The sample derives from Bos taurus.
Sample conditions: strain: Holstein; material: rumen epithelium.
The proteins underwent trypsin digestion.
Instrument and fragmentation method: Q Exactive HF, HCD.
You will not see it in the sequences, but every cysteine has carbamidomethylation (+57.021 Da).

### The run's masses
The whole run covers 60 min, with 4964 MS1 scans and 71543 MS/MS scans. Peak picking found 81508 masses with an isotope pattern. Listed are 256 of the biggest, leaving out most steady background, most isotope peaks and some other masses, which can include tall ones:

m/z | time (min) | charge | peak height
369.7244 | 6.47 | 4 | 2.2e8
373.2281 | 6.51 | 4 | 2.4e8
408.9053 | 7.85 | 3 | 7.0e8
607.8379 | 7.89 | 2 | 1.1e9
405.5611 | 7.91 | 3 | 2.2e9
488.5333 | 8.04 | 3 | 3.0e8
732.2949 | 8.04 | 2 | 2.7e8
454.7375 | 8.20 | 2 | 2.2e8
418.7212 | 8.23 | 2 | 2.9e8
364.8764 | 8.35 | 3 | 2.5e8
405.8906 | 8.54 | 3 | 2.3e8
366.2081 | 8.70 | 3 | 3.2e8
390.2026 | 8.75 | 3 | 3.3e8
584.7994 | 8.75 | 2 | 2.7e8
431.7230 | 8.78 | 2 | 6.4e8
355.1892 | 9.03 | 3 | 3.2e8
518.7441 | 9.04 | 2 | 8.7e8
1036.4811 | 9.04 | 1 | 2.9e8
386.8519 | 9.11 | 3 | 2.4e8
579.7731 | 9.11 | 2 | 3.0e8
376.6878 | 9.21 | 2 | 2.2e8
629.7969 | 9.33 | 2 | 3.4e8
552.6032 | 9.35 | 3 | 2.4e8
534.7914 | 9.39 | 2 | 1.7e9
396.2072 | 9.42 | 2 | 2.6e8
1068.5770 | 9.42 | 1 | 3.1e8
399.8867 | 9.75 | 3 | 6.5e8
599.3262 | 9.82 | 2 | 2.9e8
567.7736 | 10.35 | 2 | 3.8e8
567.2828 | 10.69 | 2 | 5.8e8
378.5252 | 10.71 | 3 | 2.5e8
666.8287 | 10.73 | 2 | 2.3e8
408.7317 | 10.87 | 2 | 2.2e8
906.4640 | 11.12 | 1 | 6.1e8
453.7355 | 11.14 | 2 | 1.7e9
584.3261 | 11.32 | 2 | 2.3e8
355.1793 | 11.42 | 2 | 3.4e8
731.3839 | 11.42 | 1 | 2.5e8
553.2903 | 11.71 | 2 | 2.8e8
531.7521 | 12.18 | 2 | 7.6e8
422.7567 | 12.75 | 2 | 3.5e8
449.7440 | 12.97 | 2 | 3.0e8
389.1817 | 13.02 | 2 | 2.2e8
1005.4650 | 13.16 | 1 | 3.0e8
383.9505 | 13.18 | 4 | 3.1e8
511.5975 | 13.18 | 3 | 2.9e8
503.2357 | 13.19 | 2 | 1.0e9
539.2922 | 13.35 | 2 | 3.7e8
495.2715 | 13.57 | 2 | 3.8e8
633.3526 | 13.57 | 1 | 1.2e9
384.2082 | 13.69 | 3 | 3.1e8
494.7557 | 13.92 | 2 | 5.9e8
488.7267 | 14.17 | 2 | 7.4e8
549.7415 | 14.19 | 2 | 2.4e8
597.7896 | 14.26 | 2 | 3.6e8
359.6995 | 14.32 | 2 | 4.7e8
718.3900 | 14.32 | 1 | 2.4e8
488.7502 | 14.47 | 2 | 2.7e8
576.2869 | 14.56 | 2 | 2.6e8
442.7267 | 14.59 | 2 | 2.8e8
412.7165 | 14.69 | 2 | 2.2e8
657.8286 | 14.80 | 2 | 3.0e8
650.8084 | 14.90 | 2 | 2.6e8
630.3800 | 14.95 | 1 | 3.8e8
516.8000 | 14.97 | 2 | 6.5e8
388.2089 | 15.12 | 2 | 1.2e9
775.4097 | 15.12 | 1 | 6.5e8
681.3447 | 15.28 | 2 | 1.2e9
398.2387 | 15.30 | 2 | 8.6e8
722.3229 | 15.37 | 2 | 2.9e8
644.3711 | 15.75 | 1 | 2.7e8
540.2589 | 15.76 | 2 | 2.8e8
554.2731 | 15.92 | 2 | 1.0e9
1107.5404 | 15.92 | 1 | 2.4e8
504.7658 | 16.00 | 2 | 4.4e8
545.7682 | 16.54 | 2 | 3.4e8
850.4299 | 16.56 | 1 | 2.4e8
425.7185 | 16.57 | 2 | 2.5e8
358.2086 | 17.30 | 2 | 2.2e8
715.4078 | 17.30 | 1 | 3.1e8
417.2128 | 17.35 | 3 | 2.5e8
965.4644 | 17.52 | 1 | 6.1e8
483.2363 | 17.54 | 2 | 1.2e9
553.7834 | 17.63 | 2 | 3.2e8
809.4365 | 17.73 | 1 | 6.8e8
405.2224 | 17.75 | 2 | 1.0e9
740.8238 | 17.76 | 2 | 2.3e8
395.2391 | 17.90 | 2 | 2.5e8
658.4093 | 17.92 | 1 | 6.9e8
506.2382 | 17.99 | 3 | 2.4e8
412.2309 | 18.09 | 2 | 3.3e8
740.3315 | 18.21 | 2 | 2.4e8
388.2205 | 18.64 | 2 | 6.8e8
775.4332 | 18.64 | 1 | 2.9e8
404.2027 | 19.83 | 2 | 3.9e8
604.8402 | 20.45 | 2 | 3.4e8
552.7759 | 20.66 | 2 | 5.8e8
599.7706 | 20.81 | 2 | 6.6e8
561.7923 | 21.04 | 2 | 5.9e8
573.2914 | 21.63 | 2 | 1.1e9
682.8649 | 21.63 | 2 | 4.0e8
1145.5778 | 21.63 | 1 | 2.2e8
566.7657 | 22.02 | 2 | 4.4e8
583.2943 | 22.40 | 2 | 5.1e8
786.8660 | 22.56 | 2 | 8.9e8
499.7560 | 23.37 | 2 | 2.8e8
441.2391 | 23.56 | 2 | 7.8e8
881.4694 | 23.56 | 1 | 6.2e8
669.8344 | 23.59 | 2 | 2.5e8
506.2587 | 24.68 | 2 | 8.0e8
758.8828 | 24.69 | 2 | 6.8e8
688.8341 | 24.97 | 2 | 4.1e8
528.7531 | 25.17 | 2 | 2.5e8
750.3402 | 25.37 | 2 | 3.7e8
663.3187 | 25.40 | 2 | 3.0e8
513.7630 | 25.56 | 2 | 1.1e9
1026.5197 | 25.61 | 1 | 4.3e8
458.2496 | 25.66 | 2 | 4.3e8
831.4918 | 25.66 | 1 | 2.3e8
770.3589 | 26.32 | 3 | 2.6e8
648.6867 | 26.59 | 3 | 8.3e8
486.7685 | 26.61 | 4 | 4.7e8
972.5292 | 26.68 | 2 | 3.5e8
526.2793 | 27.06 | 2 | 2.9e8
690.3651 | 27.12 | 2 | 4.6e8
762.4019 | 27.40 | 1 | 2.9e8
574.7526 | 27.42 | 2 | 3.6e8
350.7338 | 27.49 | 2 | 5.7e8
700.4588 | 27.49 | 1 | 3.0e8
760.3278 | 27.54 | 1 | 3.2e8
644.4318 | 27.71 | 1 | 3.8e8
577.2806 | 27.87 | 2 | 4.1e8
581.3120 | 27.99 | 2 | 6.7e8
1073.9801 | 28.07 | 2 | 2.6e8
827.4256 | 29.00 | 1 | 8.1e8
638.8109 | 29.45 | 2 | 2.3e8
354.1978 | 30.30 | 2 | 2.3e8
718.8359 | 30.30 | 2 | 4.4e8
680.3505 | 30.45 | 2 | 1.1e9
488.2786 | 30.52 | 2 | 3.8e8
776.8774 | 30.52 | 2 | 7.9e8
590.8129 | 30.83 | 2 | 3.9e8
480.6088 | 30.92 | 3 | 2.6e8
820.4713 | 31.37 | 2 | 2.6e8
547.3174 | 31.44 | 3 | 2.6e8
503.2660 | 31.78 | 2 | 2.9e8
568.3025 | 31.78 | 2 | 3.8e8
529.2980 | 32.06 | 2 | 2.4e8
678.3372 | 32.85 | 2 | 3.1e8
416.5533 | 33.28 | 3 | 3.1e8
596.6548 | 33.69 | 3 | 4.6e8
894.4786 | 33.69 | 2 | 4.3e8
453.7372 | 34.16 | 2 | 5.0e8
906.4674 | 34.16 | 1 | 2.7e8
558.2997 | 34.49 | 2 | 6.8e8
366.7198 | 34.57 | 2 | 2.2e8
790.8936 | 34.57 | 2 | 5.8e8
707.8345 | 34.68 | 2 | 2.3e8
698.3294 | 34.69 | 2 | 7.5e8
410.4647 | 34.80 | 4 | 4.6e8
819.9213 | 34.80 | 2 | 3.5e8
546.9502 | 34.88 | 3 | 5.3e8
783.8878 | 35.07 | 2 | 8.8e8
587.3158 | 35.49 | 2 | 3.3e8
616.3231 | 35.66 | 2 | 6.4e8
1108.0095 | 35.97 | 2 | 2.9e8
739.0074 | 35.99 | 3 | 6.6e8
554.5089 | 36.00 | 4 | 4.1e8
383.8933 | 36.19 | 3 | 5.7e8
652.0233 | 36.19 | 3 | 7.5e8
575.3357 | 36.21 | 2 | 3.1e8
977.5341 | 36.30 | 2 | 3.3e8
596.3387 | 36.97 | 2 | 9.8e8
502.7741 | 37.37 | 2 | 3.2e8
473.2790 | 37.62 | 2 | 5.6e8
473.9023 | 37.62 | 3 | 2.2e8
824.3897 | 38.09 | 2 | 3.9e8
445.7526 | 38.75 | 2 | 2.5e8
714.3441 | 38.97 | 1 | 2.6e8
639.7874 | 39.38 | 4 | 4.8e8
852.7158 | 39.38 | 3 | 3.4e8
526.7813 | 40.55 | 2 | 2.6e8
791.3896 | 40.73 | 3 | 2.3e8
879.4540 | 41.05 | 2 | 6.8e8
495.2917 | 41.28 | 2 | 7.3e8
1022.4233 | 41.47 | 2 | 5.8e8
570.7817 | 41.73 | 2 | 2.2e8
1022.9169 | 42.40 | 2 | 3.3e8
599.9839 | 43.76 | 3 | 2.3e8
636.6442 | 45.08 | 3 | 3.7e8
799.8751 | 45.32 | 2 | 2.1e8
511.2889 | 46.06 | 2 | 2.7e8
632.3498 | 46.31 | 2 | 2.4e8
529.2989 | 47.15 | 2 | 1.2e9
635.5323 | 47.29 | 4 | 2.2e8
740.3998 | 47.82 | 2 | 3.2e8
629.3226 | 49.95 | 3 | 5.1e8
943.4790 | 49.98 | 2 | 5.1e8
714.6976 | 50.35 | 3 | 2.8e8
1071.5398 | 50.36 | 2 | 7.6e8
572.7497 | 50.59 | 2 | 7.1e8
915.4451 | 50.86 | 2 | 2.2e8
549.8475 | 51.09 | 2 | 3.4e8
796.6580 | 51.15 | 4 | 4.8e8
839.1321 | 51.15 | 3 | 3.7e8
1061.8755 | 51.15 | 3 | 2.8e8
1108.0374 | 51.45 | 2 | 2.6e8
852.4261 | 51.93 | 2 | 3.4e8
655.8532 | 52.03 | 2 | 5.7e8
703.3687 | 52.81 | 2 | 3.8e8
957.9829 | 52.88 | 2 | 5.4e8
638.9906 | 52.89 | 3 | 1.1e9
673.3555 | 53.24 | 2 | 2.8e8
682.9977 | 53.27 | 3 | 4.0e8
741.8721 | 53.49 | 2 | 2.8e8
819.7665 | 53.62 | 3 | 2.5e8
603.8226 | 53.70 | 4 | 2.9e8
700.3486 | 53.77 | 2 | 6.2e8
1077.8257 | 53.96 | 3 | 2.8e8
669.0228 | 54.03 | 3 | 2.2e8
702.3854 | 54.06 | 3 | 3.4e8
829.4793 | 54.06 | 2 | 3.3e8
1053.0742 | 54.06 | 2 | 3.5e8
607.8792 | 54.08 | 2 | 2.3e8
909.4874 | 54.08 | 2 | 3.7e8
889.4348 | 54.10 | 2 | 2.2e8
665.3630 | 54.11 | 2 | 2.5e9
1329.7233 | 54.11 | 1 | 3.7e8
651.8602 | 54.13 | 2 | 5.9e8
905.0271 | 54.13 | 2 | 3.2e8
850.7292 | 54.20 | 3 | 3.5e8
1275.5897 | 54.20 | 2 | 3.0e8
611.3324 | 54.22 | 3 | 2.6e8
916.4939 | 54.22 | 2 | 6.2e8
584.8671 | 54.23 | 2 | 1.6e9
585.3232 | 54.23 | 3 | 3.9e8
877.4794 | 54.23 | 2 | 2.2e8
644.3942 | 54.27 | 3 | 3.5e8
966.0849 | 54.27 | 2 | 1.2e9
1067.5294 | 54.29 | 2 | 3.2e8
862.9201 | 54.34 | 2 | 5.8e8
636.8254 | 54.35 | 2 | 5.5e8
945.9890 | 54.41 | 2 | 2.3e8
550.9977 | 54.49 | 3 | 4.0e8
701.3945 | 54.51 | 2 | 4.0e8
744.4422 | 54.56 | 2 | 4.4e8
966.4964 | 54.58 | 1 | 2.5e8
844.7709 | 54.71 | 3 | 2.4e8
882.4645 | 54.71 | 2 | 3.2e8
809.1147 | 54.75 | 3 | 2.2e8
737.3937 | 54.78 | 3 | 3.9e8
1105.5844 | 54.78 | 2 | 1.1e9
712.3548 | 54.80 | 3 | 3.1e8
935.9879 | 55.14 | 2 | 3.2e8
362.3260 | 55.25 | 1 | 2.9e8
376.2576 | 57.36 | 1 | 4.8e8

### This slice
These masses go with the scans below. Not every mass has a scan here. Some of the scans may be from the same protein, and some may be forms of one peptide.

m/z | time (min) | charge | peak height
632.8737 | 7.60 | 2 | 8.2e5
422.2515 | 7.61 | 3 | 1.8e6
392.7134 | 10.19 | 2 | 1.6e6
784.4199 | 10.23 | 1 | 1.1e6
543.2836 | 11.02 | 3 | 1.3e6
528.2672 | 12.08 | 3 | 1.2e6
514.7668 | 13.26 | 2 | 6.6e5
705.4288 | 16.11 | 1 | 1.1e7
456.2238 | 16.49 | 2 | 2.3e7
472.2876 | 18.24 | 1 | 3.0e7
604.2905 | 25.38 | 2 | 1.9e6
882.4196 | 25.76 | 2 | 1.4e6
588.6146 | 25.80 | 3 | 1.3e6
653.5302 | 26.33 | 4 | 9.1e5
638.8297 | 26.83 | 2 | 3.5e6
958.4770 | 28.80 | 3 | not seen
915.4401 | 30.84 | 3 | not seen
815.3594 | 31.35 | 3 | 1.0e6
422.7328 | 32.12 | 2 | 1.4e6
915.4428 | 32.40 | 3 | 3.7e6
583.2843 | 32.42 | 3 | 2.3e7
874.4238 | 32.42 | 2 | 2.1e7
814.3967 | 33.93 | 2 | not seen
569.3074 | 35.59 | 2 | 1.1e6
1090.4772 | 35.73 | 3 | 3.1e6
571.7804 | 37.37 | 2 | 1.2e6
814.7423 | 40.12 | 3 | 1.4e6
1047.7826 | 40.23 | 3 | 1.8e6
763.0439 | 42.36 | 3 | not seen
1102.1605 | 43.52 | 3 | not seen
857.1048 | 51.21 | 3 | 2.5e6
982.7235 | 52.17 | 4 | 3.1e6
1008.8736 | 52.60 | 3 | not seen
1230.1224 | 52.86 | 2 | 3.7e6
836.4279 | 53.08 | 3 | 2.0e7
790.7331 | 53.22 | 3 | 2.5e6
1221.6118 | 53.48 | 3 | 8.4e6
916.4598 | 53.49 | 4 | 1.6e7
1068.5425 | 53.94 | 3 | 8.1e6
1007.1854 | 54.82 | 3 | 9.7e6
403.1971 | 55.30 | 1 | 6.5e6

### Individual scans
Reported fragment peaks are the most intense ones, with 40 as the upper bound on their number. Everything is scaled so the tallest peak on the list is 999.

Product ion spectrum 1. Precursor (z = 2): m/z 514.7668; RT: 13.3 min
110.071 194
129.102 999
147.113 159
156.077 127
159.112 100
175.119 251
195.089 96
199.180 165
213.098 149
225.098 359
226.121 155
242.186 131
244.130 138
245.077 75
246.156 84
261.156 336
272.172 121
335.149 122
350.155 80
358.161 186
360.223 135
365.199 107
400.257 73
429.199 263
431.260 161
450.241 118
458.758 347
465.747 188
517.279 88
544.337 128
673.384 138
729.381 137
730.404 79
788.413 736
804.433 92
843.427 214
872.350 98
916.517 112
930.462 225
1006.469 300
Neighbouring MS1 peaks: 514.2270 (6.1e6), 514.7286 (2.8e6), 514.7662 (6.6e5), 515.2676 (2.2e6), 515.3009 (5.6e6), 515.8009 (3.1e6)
Assigned peaks: 225.10 is b2; 110.07 is immonium H; 213.10 is y2; 156.08 is y1; 195.09 is y2-H2O; 804.43 is y7; 350.16 is y3
Possible sequences:
1. SHIDIIHGH 0.65
From: Glutathione reductase (GSR, E1BKZ1), if the peptide is right

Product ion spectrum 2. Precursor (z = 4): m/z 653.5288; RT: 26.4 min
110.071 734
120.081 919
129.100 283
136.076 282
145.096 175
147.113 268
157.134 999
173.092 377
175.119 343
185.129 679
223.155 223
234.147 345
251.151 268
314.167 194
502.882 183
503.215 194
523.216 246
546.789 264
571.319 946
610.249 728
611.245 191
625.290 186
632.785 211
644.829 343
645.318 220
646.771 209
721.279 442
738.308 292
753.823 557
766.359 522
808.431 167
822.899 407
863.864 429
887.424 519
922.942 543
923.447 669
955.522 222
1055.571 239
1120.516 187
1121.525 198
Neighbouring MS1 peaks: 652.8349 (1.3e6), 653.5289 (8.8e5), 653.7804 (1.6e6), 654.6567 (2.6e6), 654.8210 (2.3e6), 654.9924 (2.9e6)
Assigned peaks: 120.08 is immonium F; 110.07 is immonium H; 610.25 is y5; 753.82 is b13²⁺; 721.28 is y6-NH3; 863.86 is b15²⁺; 173.09 is b2; 234.15 is y2; 738.31 is y6; 129.10 is y1-H2O; 136.08 is immonium Y; 147.11 is y1; 523.22 is y4; 646.77 is b11²⁺; 503.22 is b13³⁺ 13C; 625.29 is b6; 502.88 is b13³⁺; 145.10 is a2
Possible sequences:
1. TAVHSEFMHDHVDYGFQSCESK 0.90
From: Glutathione reductase (GSR, E1BKZ1)

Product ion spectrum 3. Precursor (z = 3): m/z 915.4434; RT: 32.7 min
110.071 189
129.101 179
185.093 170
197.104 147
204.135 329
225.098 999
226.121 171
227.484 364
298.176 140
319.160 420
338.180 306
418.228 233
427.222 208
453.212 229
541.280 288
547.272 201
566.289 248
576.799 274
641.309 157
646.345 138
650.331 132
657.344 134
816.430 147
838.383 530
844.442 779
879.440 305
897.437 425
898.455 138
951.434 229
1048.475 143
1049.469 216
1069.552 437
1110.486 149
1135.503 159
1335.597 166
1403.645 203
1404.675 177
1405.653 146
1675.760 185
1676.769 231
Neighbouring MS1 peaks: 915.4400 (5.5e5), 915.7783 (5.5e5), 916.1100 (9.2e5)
Assigned peaks: 225.10 is b2; 844.44 is y8; 838.38 is b15²⁺; 1069.55 is y10; 319.16 is y3; 204.14 is y2; 338.18 is b3; 541.28 is b10²⁺; 576.80 is b11²⁺; 566.29 is b5; 418.23 is y4; 1676.77 is b15 13C; 453.21 is b4; 547.27 is y5; 110.07 is immonium H; 1675.76 is b15; 129.10 is y1-H2O; 641.31 is int(PTVEVN[+0.9840]); 816.43 is b7; 197.10 is a2; 298.18 is int(PTV); 646.35 is y6; 650.33 is b12²⁺
Possible sequences:
1. SHIDIIHGHAAFTCDPQPTVEVN[+0.9840]GK 0.98
From: Glutathione reductase (GSR, E1BKZ1)

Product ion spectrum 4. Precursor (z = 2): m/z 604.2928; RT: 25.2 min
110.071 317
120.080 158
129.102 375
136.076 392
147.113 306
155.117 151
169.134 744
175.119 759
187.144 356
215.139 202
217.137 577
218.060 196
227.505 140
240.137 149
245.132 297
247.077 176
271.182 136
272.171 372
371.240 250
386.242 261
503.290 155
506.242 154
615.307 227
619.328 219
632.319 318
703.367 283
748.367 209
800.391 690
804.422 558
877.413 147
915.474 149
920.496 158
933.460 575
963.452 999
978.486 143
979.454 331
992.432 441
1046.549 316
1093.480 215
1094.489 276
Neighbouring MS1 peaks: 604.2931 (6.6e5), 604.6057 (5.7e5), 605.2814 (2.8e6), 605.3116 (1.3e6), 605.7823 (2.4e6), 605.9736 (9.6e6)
Assigned peaks: 963.45 is y8; 175.12 is y1; 800.39 is y7; 217.14 is a2; 136.08 is immonium Y; 272.17 is y2; 245.13 is b2; 1094.49 is y9; 371.24 is y3; 615.31 is y5
Possible sequences:
1. LMYGQEDVPR 0.99
From: Large ribosomal subunit protein mL45 (MRPL45, Q3T142)
Apparently also in the isolation window: LTDEEIEMAR (2+), giving 215.14 is b2; 506.24 is y4; 748.37 is y6; 877.41 is y7; 992.43 is y8; 1093.48 is y9

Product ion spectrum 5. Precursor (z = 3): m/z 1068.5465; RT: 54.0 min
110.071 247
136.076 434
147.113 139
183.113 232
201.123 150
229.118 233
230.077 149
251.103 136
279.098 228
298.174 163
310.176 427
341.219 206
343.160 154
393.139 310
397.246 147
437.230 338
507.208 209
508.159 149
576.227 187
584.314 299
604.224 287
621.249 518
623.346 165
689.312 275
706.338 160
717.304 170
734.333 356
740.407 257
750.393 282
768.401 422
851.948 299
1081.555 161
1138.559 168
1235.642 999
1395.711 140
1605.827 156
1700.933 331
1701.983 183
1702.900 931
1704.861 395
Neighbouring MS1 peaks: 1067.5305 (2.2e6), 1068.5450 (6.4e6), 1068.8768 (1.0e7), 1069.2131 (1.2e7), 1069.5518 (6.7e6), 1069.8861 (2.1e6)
Assigned peaks: 1235.64 is y23²⁺; 1702.90 is y16; 621.25 is b5; 136.08 is immonium Y; 310.18 is y2; 734.33 is b6; 393.14 is int(YDN); 851.95 is y16²⁺; 604.22 is b5-NH3; 110.07 is immonium H; 229.12 is b2; 279.10 is int(DY); 507.21 is b4; 717.30 is b6-NH3; 1138.56 is y10; 623.35 is y5; 298.17 is int(PTV); 1081.56 is y9; 706.34 is a6; 1605.83 is y15; 343.16 is int(DNI); 201.12 is a2; 230.08 is int(DN); 397.25 is int(PTVV); 1395.71 is y13; 147.11 is y1; 251.10 is int(DY-CO)
Possible sequences:
1. LDYDNIPTVVFSHPPIGTVGLTEDEAIYK 0.90
From: Glutathione reductase (GSR, E1BKZ1)

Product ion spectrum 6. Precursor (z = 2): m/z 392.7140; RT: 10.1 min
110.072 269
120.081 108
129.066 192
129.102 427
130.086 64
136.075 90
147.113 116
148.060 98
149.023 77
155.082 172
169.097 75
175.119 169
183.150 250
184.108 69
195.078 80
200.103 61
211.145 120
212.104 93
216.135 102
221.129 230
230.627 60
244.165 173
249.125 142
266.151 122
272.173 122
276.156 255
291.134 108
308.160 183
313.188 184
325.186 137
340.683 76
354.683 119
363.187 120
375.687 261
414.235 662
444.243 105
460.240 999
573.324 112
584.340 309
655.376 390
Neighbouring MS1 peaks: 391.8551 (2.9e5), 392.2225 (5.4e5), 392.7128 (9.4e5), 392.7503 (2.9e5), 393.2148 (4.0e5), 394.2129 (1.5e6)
Assigned peaks: 460.24 is y4; 276.16 is y2; 313.19 is int(PSK); 308.16 is b3-NH3; 325.19 is b3; 363.19 is y3; 573.32 is y5; 148.06 is y1; 212.10 is b2; 195.08 is b2-NH3; 184.11 is a2; 230.63 is y4²⁺
Possible sequences:
1. NPLPSKE 0.95
From: Thymosin beta-4 (TMSB4, P62326)

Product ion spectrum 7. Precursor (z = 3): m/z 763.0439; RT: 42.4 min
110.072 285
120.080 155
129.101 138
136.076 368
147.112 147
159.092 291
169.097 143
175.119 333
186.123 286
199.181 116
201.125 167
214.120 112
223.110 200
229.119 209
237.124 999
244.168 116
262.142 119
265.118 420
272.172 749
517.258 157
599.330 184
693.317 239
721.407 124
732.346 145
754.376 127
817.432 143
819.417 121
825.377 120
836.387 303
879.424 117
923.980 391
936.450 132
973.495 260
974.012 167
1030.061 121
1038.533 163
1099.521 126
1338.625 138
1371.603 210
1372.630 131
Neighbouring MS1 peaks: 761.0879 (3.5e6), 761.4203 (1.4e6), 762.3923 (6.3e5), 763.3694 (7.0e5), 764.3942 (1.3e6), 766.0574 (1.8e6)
Assigned peaks: 237.12 is a2; 265.12 is b2; 136.08 is immonium Y; 110.07 is immonium H; 693.32 is y6; 1371.60 is y14; 147.11 is y1; 129.10 is y1-H2O; 936.45 is y9; 1099.52 is y10; 262.14 is y2; 879.42 is y8
Possible sequences:
1. TYVSLTHIGSGAYGSVCSAIDK via the M+1 peak 0.90
From: Mitogen-activated protein kinase 13 (MAPK13, Q3T0N5)

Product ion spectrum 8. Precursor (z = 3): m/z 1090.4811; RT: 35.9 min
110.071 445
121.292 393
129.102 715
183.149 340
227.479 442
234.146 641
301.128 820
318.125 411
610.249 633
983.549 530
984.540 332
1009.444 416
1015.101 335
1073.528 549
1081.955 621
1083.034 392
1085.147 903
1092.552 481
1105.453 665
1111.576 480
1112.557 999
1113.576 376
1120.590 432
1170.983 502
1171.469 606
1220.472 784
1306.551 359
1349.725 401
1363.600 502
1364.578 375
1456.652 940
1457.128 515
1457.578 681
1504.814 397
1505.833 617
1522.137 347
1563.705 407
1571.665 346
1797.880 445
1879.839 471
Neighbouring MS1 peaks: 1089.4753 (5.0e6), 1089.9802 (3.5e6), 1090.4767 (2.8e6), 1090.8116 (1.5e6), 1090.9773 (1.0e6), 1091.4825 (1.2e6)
Assigned peaks: 1220.47 is y10; 129.10 is y1-H2O; 1105.45 is y9; 234.15 is y2; 610.25 is y5; 110.07 is immonium H; 1571.67 is y13
Possible sequences:
1. KVMWNTAVHSEFMHDHVDYGFQSCESK 0.60
From: Glutathione reductase (GSR, E1BKZ1), if the peptide is right

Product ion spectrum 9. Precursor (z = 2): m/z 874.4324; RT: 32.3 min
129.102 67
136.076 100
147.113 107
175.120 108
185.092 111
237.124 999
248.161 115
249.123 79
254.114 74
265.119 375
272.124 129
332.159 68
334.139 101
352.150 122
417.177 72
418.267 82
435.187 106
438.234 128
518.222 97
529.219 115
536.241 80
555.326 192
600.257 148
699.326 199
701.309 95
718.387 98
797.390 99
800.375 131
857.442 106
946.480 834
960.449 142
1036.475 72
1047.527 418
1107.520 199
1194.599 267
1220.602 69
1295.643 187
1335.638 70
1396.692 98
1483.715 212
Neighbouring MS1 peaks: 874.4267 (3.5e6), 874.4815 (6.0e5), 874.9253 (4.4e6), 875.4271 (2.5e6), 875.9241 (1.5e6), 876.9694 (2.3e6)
Assigned peaks: 237.12 is a2; 946.48 is y8; 1047.53 is y9; 265.12 is b2; 1194.60 is y10; 1483.72 is y13; 699.33 is int(PMYHAV); 555.33 is y5; 1295.64 is y11; 600.26 is int(PMYHA); 352.15 is b3; 529.22 is int(PMYH); 248.16 is y2; 147.11 is y1; 435.19 is b4-H2O; 334.14 is b3-H2O; 136.08 is immonium Y; 1396.69 is y12; 718.39 is y6; 701.31 is b6; 418.27 is y4; 536.24 is b5-H2O; 249.12 is int(TF); 129.10 is y1-H2O
Possible sequences:
1. TYSTTFTPMYHAVTK 0.90
From: Glutathione reductase (GSR, E1BKZ1)

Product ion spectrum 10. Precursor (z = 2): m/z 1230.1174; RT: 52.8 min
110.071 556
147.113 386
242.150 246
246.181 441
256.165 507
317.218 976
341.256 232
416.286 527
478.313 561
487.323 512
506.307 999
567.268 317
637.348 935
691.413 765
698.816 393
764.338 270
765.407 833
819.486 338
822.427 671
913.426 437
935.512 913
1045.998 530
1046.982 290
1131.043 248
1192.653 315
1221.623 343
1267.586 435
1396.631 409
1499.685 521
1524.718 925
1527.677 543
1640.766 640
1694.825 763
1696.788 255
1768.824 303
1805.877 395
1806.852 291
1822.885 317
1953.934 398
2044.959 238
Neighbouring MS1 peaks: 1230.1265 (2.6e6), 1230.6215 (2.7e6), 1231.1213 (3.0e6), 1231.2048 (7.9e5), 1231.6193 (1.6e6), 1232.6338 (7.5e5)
Assigned peaks: 506.31 is b5; 317.22 is y3; 637.35 is b6; 1524.72 is y14; 935.51 is b9; 765.41 is b7; 691.41 is y7; 1694.83 is y16; 822.43 is b8; 1640.77 is b15; 478.31 is a5; 110.07 is immonium H; 1527.68 is b14; 1046.00 is y19²⁺; 416.29 is y4; 1499.69 is a14; 487.32 is y5; 256.17 is b3; 246.18 is y2; 913.43 is b17²⁺; 1267.59 is b12; 1396.63 is b13; 1953.93 is y18; 1805.88 is y17-NH3; 698.82 is b13²⁺; 147.11 is y1; 1822.89 is y17; 1192.65 is y11; 1768.82 is b16; 764.34 is b14²⁺; 1131.04 is y21²⁺; 242.15 is int(LQ)
Possible sequences:
1. VVGIHMQGIGCDEMLQGFAVAVK 0.99
From: Glutathione reductase (GSR, E1BKZ1)

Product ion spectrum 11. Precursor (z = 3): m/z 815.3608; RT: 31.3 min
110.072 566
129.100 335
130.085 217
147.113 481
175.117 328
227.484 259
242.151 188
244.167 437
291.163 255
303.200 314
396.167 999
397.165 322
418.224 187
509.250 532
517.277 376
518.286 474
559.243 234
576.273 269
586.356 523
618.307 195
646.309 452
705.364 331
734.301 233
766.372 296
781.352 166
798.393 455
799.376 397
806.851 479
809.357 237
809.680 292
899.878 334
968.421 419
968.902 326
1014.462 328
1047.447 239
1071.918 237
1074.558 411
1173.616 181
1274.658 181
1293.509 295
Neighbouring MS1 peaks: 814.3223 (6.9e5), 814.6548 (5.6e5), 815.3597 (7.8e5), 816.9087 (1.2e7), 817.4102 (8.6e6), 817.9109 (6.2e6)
Assigned peaks: 396.17 is b3; 110.07 is immonium H; 509.25 is b4; 147.11 is y1; 806.85 is y16²⁺; 646.31 is b5; 968.42 is y18²⁺; 129.10 is y1-H2O; 899.88 is y17²⁺; 303.20 is y3; 1293.51 is b11; 809.68 is p-NH3³⁺; 576.27 is y11²⁺; 809.36 is p-H2O³⁺; 130.09 is y1-NH3; 418.22 is y4
Possible sequences:
1. [-17.0265]-QFHLHWGSSDDHGSEHSVDGVK 0.90
From: Carbonic anhydrase 3 (CA3, Q3SZX4)

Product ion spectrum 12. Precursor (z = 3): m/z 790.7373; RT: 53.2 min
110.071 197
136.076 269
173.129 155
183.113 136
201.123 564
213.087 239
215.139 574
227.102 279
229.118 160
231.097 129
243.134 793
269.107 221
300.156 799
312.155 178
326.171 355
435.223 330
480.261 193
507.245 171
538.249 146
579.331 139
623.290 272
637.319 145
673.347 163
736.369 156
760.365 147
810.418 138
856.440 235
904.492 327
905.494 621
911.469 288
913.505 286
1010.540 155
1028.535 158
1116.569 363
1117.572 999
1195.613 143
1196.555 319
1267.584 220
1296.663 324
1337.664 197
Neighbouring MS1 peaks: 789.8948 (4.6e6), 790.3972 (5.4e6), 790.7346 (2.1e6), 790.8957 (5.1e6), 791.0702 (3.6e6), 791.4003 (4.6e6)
Assigned peaks: 300.16 is int(EGL); 201.12 is a2; 1296.66 is y13; 911.47 is y9; 856.44 is y17²⁺; 110.07 is immonium H; 312.16 is b3-H2O; 229.12 is b2; 1010.54 is y10; 760.37 is b7; 1195.61 is y12; 810.42 is y8
Possible sequences:
1. EVTETVTNTVTNAVTHAAEGLGR 0.90
From: Protein FAM25A (FAM25A, F1MVR7)

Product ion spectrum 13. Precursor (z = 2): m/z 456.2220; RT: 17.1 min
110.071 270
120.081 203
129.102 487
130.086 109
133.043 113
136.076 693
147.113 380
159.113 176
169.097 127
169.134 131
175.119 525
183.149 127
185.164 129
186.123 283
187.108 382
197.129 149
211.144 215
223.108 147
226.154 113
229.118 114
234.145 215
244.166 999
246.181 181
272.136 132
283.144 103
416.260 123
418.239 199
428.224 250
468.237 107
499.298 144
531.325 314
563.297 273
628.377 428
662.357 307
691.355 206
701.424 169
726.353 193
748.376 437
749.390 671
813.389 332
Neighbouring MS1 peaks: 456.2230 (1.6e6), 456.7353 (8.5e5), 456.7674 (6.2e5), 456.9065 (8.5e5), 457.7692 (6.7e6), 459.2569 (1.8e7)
Assigned peaks: 136.08 is immonium Y; 175.12 is y1; 748.38 is y7; 531.33 is y5; 691.36 is y6; 418.24 is y4; 133.04 is immonium C(cam)
Possible sequences:
1. YGCLSGVR 0.99
From: Protein RCC2 (RCC2, A6QL85)

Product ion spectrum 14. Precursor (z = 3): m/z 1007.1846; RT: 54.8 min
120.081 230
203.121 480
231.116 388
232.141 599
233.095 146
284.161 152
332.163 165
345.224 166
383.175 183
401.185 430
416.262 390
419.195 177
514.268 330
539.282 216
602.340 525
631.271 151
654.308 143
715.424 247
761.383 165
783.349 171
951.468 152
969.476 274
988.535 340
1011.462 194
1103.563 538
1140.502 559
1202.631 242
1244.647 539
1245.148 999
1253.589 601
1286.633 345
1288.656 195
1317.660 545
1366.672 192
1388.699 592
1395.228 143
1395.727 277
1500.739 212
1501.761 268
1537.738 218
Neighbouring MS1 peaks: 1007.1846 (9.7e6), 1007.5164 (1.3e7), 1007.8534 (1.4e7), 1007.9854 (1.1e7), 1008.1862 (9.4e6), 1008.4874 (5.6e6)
Assigned peaks: 1245.15 is y22²⁺ 13C; 232.14 is y2; 1388.70 is y12; 1317.66 is y11; 1244.65 is y22²⁺; 1103.56 is y9; 602.34 is y5; 203.12 is a2; 401.19 is b4-H2O; 416.26 is y4; 231.12 is b2; 988.54 is y8; 514.27 is b5-H2O; 1395.73 is y25²⁺ 13C; 715.42 is y6; 1202.63 is y10; 120.08 is immonium F; 1500.74 is b14-H2O; 419.20 is b4; 345.22 is y3; 332.16 is b3; 1395.23 is y25²⁺
Possible sequences:
1. MVTSIPGREPTFTTIADVDCLLWAIGR 0.99
From: Glutathione reductase (GSR, E1BKZ1)
Apparently also in the isolation window: LDFTGNLIEDIEDGTFSK (2+), giving 539.28 is y5; 654.31 is y6; 761.38 is b7; 783.35 is y7; 1011.46 is y9; 1140.50 is y10; 1253.59 is y11; 1366.67 is y12; 1537.74 is y14

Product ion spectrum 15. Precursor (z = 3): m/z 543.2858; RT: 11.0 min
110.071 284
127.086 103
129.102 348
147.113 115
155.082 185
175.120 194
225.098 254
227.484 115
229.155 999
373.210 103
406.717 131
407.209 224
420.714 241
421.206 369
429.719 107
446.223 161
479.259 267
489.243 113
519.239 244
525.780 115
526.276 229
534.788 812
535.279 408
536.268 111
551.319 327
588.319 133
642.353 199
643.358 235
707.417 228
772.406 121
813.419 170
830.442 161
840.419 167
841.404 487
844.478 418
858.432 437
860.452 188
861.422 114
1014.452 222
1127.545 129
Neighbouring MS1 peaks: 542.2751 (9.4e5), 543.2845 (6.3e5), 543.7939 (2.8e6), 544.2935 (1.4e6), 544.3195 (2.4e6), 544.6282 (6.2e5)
Assigned peaks: 110.07 is immonium H; 1014.45 is y9; 175.12 is y1; 588.32 is y5; 1127.55 is y10; 489.24 is y4
Possible sequences:
1. KTTAVLSSDHVNAER 0.90
From: Zinc finger CCCH-type containing, antiviral 1 (ZC3HAV1, E1BCF8)

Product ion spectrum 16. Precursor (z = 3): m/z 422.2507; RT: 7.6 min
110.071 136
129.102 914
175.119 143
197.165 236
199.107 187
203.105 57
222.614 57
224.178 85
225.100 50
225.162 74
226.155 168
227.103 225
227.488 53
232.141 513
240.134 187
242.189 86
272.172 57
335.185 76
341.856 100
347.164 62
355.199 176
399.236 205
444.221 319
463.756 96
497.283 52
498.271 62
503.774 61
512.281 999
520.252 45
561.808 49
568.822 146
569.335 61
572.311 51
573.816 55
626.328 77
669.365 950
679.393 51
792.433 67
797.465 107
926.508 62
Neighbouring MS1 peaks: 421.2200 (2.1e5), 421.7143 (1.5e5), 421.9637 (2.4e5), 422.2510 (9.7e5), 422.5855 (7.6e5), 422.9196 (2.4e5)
Assigned peaks: 512.28 is y9²⁺; 669.37 is y6; 232.14 is y2; 444.22 is y4; 227.10 is int(PE); 399.24 is y7²⁺; 199.11 is int(PE-CO); 355.20 is int(PEK); 226.16 is int(KP); 568.82 is y10²⁺; 175.12 is y1; 797.47 is y7; 341.86 is y9³⁺; 463.76 is y8²⁺; 242.19 is b2; 224.18 is b2-H2O; 335.19 is y6²⁺; 225.16 is b2-NH3; 347.16 is y3; 926.51 is y8; 503.77 is y9-NH3²⁺; 222.61 is y4²⁺; 572.31 is y5
Possible sequences:
1. KLPEKPKPN[+0.9840]GR 0.99
From: Metadherin (MTDH, A0A3Q1MQI0)

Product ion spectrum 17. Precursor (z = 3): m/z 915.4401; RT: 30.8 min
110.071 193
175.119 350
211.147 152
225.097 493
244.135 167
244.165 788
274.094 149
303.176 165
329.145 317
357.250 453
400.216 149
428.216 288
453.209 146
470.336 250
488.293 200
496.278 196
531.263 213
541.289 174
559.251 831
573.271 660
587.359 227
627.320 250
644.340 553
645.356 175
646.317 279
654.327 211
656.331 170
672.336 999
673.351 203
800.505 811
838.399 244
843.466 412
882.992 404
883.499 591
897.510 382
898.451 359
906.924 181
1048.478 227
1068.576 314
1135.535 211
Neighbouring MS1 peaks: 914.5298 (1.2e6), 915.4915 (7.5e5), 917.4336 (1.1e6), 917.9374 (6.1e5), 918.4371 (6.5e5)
Assigned peaks: 225.10 is b2; 843.47 is y8; 1068.58 is y10; 838.40 is b15²⁺; 110.07 is immonium H; 645.36 is y6; 541.29 is b10²⁺; 400.22 is y4-NH3; 453.21 is b4
Possible sequences:
1. SHIDIIHGHAAFTCDPQPTVEVNGK via the M+1 peak 0.75
From: Glutathione reductase (GSR, E1BKZ1), if the peptide is right

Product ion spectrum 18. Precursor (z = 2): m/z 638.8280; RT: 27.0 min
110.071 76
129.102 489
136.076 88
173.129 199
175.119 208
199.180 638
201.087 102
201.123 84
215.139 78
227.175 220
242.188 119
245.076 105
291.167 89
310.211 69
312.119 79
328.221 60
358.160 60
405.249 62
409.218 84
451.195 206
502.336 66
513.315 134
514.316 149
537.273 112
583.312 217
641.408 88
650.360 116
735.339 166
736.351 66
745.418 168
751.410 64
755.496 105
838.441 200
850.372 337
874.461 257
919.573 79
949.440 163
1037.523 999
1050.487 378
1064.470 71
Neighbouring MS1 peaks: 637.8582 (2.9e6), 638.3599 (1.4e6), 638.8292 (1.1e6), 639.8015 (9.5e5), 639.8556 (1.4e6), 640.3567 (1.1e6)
Assigned peaks: 199.18 is a2; 129.10 is y1-H2O; 1050.49 is y10; 850.37 is y8; 227.18 is b2; 451.20 is y4; 735.34 is y7; 949.44 is y9; 291.17 is y3; 310.21 is b3-H2O; 328.22 is b3
Possible sequences:
1. LITVDGNICSGK 0.99
From: NADH dehydrogenase [ubiquinone] 1 alpha subcomplex subunit 10, mitochondrial (NDUFA10, P34942)

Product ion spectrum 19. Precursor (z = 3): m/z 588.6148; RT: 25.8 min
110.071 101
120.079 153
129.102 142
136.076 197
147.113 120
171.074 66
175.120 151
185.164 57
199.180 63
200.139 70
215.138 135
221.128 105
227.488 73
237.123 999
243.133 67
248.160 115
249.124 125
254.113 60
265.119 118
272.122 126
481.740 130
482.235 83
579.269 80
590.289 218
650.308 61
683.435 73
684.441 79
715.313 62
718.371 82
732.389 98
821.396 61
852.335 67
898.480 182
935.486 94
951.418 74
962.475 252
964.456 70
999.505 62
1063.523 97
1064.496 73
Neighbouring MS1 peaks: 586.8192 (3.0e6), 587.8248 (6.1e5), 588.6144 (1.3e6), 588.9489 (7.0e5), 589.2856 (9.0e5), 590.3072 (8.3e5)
Relative to scan 9, the neutral mass is about 15.97 Da heavier. The peaks in common include that scan's b2, y1 and y2. Shifted by that mass: scan 9's y9 to 1063.52.
Assigned peaks: 237.12 is a2; 962.48 is y8; 136.08 is immonium Y; 898.48 is y8-CH4SO; 120.08 is immonium F; 129.10 is y1-H2O; 481.74 is y8²⁺; 249.12 is int(TF); 147.11 is y1; 265.12 is b2; 248.16 is y2; 221.13 is int(TF-CO); 110.07 is immonium H; 1063.52 is y9
Possible sequences:
1. TYSTTFTPM[+15.9949]YHAVTK 0.90
From: Glutathione reductase (GSR, E1BKZ1)

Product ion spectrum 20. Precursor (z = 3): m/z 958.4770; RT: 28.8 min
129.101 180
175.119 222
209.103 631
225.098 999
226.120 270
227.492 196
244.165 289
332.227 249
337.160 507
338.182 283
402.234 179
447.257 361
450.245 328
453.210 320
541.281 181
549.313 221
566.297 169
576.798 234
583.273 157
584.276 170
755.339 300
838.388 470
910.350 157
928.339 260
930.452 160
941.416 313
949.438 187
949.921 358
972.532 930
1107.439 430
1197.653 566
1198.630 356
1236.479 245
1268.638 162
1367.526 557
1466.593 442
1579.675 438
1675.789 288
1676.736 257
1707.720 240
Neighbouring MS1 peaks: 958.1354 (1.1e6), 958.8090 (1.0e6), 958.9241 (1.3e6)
Assigned peaks: 225.10 is b2; 972.53 is y9; 1197.65 is y11; 337.16 is int(GHAA); 838.39 is b15²⁺; 447.26 is y4; 453.21 is b4; 338.18 is b3; 332.23 is y3; 576.80 is b11²⁺; 541.28 is b10²⁺; 129.10 is y1-H2O; 566.30 is b5
Possible sequences:
1. SHIDIIHGHAAFTCDPQPTVEVN[+0.9840]GKK via the M+1 peak 0.90
From: Glutathione reductase (GSR, E1BKZ1)

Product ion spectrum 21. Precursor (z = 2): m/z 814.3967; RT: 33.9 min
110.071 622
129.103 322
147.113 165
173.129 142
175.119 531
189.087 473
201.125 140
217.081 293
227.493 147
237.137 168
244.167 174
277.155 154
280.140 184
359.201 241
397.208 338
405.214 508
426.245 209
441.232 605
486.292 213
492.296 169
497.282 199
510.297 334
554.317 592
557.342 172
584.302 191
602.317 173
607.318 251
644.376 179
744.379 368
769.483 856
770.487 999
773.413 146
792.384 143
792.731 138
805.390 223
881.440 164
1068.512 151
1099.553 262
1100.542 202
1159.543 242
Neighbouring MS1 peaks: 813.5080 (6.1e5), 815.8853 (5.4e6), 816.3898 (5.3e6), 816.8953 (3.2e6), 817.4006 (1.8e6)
Assigned peaks: 175.12 is y1; 1099.55 is y10; 805.39 is p-NH3²⁺; 426.25 is y4; 497.28 is y5
Possible sequences:
1. GAADGGVSTVWEAPPGR via the M+1 peak 0.60
From: La ribonucleoprotein 4B (LARP4B, A0A3Q1LR80), if the peptide is right

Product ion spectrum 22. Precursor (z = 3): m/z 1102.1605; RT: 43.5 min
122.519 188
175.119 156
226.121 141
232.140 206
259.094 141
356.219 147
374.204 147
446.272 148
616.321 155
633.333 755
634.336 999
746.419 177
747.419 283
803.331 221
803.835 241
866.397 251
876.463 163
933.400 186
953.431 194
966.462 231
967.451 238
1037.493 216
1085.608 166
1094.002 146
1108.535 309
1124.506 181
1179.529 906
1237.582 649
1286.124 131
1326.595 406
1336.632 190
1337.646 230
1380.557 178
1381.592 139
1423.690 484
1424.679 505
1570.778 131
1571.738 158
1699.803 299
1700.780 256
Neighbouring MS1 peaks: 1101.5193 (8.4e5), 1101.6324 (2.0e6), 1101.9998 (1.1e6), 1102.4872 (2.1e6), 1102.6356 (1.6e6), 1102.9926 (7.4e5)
Assigned peaks: 1179.53 is y11; 1326.60 is y12; 1699.80 is y15; 866.40 is y8; 803.84 is b13²⁺ 13C; 803.33 is b13²⁺; 953.43 is y9; 933.40 is b15²⁺; 1380.56 is b11; 175.12 is y1; 374.20 is int(PYI)
Possible sequences:
1. EAEEEFWHGQHPQPYIFPESPGGTSYER 0.90
From: NADH dehydrogenase [ubiquinone] 1 beta subcomplex subunit 9 (NDUFB9, Q02369)
Apparently also in the isolation window: EMEENFSVEAANYQDTIGR (2+), giving 232.14 is y2; 446.27 is y4; 966.46 is y8; 1037.49 is y9; 1108.54 is y10; 1237.58 is y11

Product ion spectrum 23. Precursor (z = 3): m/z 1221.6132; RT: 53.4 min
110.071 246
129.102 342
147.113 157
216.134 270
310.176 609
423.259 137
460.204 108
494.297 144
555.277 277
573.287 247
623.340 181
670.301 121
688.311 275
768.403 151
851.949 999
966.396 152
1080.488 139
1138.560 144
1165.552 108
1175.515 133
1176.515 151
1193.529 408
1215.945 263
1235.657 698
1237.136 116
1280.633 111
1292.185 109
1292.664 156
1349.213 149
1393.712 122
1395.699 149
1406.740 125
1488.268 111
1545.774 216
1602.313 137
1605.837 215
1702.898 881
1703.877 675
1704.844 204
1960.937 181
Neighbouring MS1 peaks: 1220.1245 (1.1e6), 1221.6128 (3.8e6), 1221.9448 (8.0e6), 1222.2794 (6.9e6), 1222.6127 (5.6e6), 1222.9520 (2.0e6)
Against scan 5, this peptide measures about 459.20 Da heavier. The peaks in common include that scan's y2, y5, y10, y13, y15, y16, y16²⁺ and y23²⁺. Shifted by that mass: scan 5's b2 to 688.31 (b6 here), b4 to 966.40 (b8 here), b6 to 1193.53 (b10 here).
Assigned peaks: 851.95 is y16²⁺; 1702.90 is y16; 1235.66 is y23²⁺; 310.18 is y2; 1193.53 is b10; 129.10 is y1-H2O; 555.28 is b5-H2O; 688.31 is b6; 216.13 is int(SK); 1215.95 is p-NH3³⁺; 573.29 is b5; 110.07 is immonium H; 1545.77 is y28²⁺; 1605.84 is y15; 623.34 is y5; 1960.94 is b17; 147.11 is y1; 966.40 is b8; 1176.52 is b10-NH3; 1395.70 is y13; 1349.21 is y25²⁺; 494.30 is y4; 1138.56 is y10; 423.26 is y3; 1602.31 is y29²⁺; 1175.52 is b10-H2O; 1406.74 is y26²⁺; 670.30 is b6-H2O; 1488.27 is y27²⁺; 1292.19 is y24²⁺; 460.20 is b4
Possible sequences:
1. EDSKLDYDNIPTVVFSHPPIGTVGLTEDEAIYK 0.99
From: Glutathione reductase (GSR, E1BKZ1)

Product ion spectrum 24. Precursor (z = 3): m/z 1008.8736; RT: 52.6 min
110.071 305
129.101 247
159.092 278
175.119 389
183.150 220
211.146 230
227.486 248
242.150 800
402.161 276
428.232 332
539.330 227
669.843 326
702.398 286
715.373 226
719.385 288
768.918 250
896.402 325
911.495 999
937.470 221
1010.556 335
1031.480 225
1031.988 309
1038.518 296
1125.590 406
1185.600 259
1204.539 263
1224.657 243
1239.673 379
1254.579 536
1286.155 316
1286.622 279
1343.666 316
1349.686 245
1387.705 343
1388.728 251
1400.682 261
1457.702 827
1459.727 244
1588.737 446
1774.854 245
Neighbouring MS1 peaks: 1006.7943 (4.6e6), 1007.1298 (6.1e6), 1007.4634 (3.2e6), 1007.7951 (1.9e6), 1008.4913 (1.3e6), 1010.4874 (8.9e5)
Assigned peaks: 911.50 is y8; 1125.59 is y10; 175.12 is y1; 1387.71 is y12; 1010.56 is y9; 669.84 is b11²⁺; 110.07 is immonium H; 719.39 is b12²⁺; 768.92 is b13²⁺; 1224.66 is y11; 211.15 is b2-NH3; 715.37 is y6
Possible sequences:
1. KVTICEYLPPHVVVYVDVPVPEVQSR via the M+2 peak 0.90
From: NADH dehydrogenase [ubiquinone] 1 alpha subcomplex subunit 10, mitochondrial (NDUFA10, P34942)

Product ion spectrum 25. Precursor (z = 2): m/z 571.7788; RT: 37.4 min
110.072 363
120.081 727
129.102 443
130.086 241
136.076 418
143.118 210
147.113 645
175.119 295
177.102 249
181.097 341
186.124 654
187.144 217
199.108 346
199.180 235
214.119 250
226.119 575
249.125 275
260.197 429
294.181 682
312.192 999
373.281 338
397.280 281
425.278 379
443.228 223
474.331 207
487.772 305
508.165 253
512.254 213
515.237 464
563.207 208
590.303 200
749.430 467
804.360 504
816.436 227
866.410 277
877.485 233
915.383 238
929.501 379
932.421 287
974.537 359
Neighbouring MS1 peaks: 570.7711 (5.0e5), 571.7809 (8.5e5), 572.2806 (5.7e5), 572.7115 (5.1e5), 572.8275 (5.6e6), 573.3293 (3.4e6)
Assigned peaks: 120.08 is immonium F; 147.11 is y1; 804.36 is y6; 515.24 is y8²⁺; 129.10 is y1-H2O; 136.08 is immonium Y; 932.42 is y7; 130.09 is y1-NH3; 915.38 is y7-NH3; 512.25 is y4
Possible sequences:
1. LPQYESFMK 0.98
From: Tissue alpha-L-fucosidase (FUCA1, Q2KIM0)

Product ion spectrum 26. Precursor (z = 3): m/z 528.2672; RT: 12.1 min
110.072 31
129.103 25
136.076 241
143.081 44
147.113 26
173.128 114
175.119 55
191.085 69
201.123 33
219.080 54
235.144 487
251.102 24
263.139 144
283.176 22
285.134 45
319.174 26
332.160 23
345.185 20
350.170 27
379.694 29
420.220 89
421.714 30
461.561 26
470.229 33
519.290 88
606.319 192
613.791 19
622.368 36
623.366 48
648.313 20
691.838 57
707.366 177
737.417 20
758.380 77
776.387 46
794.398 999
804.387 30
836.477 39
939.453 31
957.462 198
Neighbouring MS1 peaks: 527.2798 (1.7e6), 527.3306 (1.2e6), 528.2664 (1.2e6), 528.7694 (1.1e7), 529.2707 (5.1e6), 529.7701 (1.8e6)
Assigned peaks: no assignments
Possible sequences: unassigned

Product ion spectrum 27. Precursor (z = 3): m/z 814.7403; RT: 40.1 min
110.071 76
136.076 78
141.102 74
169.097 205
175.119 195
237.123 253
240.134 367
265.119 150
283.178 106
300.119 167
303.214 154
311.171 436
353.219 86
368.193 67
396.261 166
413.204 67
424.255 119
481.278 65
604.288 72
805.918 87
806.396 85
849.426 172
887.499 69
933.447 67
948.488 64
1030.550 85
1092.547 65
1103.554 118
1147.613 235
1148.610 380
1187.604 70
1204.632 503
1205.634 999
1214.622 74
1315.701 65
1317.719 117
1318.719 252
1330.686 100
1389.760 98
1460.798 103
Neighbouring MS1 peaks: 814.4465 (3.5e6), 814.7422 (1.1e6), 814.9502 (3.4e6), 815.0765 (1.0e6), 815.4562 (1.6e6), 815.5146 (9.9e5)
Assigned peaks: 237.12 is a2; 175.12 is y1; 849.43 is y7; 303.21 is y2; 265.12 is b2; 136.08 is immonium Y; 110.07 is immonium H; 1187.60 is b12; 1092.55 is y10; 948.49 is y8
Possible sequences:
1. TYVSLTHIGSGAYGSVCSAIDKR 0.90
From: Mitogen-activated protein kinase 13 (MAPK13, Q3T0N5)
Apparently also in the isolation window: APAAIGPYSQAVLVDR (2+), giving 169.10 is b2; 240.13 is b3; 311.17 is b4; 424.26 is b5; 481.28 is b6; 887.50 is y8; 1147.61 is y10; 1204.63 is y11; 1317.72 is y12

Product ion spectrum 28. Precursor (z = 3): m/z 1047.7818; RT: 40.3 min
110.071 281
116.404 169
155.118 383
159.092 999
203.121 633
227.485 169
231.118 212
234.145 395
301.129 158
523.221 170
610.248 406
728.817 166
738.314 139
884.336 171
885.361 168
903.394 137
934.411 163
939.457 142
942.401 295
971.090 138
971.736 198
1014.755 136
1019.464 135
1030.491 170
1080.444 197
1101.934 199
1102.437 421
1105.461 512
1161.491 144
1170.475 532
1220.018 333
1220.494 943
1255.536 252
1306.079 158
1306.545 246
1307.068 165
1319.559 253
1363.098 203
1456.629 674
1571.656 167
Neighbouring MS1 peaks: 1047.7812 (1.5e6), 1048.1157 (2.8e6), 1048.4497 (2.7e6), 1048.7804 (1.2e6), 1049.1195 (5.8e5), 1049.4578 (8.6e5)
Relative to scan 2, the neutral mass is about 530.24 Da heavier. The peaks in common include scan 2's y2, y4, y5 and y6.
Assigned peaks: 159.09 is immonium W; 1220.49 is y10; 1456.63 is y12; 203.12 is a2; 1170.48 is y19²⁺; 1105.46 is y9; 1102.44 is y18²⁺ 13C; 610.25 is y5; 234.15 is y2; 1220.02 is y20²⁺; 942.40 is y8; 110.07 is immonium H; 1319.56 is y11; 1255.54 is y21²⁺; 231.12 is b2; 1363.10 is y23²⁺; 1101.93 is y18²⁺; 523.22 is y4; 1571.66 is y13; 728.82 is y12²⁺; 301.13 is int(WN); 1306.08 is y22²⁺; 1161.49 is y19-H2O²⁺; 939.46 is b8; 738.31 is y6; 971.09 is y24³⁺; 903.39 is b15-NH3²⁺
Possible sequences:
1. VMWNTAVHSEFMHDHVDYGFQSCESK 0.99
From: Glutathione reductase (GSR, E1BKZ1)

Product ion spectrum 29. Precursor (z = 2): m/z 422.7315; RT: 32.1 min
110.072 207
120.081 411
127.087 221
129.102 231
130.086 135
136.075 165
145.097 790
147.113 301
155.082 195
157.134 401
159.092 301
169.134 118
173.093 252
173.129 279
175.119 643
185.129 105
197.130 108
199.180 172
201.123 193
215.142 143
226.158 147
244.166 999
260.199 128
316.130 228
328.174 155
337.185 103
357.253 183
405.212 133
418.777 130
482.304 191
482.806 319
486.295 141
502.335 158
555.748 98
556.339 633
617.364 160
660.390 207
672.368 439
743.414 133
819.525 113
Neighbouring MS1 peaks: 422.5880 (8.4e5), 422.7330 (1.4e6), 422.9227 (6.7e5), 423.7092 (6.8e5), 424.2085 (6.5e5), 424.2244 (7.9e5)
Assigned peaks: 244.17 is y2; 145.10 is a2; 672.37 is y5; 159.09 is immonium W; 147.11 is y1; 173.09 is b2; 129.10 is y1-H2O; 155.08 is b2-H2O; 357.25 is y3; 328.17 is y5-NH3²⁺; 486.30 is y4; 130.09 is y1-NH3; 743.41 is y6
Possible sequences:
1. TAWELPK 0.99
From: Mitogen-activated protein kinase 13 (MAPK13, Q3T0N5)

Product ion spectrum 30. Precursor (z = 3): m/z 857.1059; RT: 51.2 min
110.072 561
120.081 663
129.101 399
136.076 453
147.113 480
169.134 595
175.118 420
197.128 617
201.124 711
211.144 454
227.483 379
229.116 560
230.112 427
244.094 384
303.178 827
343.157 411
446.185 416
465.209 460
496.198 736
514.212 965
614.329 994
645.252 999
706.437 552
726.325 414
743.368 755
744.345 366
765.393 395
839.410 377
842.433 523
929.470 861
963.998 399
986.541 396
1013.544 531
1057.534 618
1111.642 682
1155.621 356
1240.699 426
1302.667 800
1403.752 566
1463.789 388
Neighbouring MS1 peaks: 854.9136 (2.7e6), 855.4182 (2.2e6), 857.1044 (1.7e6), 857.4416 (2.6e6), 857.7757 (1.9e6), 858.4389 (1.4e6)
Assigned peaks: 614.33 is y5; 929.47 is y8; 303.18 is y2; 743.37 is y6; 120.08 is immonium F; 1057.53 is y9; 842.43 is y7; 175.12 is y1
Possible sequences:
1. AVFPQNGLVVSSVDVQSVEPVDQR 0.90
From: Major vault protein (MVP, Q3SYU9)

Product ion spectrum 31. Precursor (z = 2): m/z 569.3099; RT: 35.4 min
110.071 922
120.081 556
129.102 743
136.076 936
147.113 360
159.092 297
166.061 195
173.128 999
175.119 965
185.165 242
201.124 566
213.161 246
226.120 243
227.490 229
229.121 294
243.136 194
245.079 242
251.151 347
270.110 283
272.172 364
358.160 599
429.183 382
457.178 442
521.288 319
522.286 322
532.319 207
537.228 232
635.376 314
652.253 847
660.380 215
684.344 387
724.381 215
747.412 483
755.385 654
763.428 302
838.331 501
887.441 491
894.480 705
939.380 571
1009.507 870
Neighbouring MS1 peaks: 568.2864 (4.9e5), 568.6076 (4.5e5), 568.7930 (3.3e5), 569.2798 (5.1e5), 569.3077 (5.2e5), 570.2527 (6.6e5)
Assigned peaks: 175.12 is y1; 1009.51 is y8; 894.48 is y7; 120.08 is immonium F; 747.41 is y6; 272.17 is y2; 226.12 is b2-H2O; 660.38 is y5; 532.32 is y4
Possible sequences:
1. KDFSQLFPR 0.99
From: Mitogen-activated protein kinase 13 (MAPK13, Q3T0N5)

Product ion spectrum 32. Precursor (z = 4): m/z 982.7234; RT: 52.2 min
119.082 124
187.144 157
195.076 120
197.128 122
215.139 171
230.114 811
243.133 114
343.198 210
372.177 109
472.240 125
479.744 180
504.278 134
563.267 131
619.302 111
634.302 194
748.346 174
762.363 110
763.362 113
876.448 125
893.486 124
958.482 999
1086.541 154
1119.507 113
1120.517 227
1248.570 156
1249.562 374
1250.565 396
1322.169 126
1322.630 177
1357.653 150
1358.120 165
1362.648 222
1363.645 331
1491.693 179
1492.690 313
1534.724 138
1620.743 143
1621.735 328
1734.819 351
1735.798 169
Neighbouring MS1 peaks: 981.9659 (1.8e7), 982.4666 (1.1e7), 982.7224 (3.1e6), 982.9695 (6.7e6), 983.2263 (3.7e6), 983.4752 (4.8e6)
Assigned peaks: 958.48 is y8; 1249.56 is y21-NH3²⁺; 479.74 is y8²⁺; 748.35 is y6; 215.14 is b2; 187.14 is a2; 1086.54 is y9; 1357.65 is b24²⁺; 504.28 is y4; 876.45 is b9-NH3; 893.49 is b9; 197.13 is b2-H2O; 619.30 is y5
Possible sequences:
1. LTASQALAHPFFEPFRDPEEETEAQQPLEDSLER 0.90
From: Mitogen-activated protein kinase 13 (MAPK13, Q3T0N5)
Apparently also in the isolation window: TQLEELEDELQATEDAK (2+), giving 230.11 is b2; 343.20 is b3; 472.24 is b4; 563.27 is y5; 634.30 is y6; 762.36 is y7

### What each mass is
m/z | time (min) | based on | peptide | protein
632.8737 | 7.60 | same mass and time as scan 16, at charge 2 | KLPEKPKPN[+0.9840]GR | MTDH
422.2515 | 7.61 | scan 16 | KLPEKPKPN[+0.9840]GR | MTDH
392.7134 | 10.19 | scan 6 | NPLPSKE | TMSB4
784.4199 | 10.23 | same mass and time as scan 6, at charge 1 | NPLPSKE | TMSB4
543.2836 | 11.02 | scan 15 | KTTAVLSSDHVNAER | ZC3HAV1
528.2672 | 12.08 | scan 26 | not assigned | -
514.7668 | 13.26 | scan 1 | SHIDIIHGH (uncertain) | GSR, if the peptide is right
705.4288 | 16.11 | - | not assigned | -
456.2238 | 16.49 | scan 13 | YGCLSGVR | RCC2
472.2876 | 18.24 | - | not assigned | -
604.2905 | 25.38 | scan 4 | LMYGQEDVPR | MRPL45
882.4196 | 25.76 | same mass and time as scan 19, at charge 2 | TYSTTFTPM[+15.9949]YHAVTK | GSR
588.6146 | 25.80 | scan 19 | TYSTTFTPM[+15.9949]YHAVTK | GSR
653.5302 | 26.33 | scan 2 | TAVHSEFMHDHVDYGFQSCESK | GSR
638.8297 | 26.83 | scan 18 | LITVDGNICSGK | NDUFA10
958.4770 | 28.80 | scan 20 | SHIDIIHGHAAFTCDPQPTVEVN[+0.9840]GKK via the M+1 peak | GSR
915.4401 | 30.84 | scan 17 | SHIDIIHGHAAFTCDPQPTVEVNGK via the M+1 peak (uncertain) | GSR, if the peptide is right
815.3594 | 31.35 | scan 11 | [-17.0265]-QFHLHWGSSDDHGSEHSVDGVK | CA3
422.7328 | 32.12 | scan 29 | TAWELPK | MAPK13
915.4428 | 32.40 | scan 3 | SHIDIIHGHAAFTCDPQPTVEVN[+0.9840]GK | GSR
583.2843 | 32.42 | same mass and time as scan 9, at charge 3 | TYSTTFTPMYHAVTK | GSR
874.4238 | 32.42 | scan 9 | TYSTTFTPMYHAVTK | GSR
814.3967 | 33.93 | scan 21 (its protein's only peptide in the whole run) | GAADGGVSTVWEAPPGR via the M+1 peak (uncertain) | LARP4B, if the peptide is right (rests on one peptide)
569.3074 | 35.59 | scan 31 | KDFSQLFPR | MAPK13
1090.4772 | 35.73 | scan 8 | KVMWNTAVHSEFMHDHVDYGFQSCESK (uncertain) | GSR, if the peptide is right
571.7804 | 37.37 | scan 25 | LPQYESFMK | FUCA1
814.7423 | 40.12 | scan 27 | TYVSLTHIGSGAYGSVCSAIDKR | MAPK13
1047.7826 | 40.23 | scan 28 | VMWNTAVHSEFMHDHVDYGFQSCESK | GSR
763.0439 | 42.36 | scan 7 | TYVSLTHIGSGAYGSVCSAIDK via the M+1 peak | MAPK13
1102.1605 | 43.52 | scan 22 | EAEEEFWHGQHPQPYIFPESPGGTSYER | NDUFB9
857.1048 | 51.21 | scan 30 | AVFPQNGLVVSSVDVQSVEPVDQR | MVP
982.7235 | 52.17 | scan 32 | LTASQALAHPFFEPFRDPEEETEAQQPLEDSLER | MAPK13
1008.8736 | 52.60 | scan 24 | KVTICEYLPPHVVVYVDVPVPEVQSR via the M+2 peak | NDUFA10
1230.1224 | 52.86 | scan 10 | VVGIHMQGIGCDEMLQGFAVAVK | GSR
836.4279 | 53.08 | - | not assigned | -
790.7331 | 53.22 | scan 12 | EVTETVTNTVTNAVTHAAEGLGR | FAM25A
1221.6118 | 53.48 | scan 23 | EDSKLDYDNIPTVVFSHPPIGTVGLTEDEAIYK | GSR
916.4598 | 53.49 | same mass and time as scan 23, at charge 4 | EDSKLDYDNIPTVVFSHPPIGTVGLTEDEAIYK | GSR
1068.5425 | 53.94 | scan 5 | LDYDNIPTVVFSHPPIGTVGLTEDEAIYK | GSR
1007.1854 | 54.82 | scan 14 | MVTSIPGREPTFTTIADVDCLLWAIGR | GSR
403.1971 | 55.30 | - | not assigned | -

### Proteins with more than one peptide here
- Scans 2, 3, 5, 9, 10, 14, 19, 20, 23 and 28: 9 peptides of Glutathione reductase (GSR, E1BKZ1). These scans cover residues 109-134, 162-187, 306-332, 399-431, 439-453 and 471-493 of its 519 residues. Scans 1, 8 and 17 may belong here too.
- Scans 7, 27, 29, 31 and 32: 5 peptides of Mitogen-activated protein kinase 13 (MAPK13, Q3T0N5). These scans cover residues 17-46, 268-276 and 297-330 of its 366 residues.
- Scans 18 and 24: 2 peptides of NADH dehydrogenase [ubiquinone] 1 alpha subcomplex subunit 10, mitochondrial (NDUFA10, P34942). These scans cover residues 47-58 and 180-205 of its 343 residues.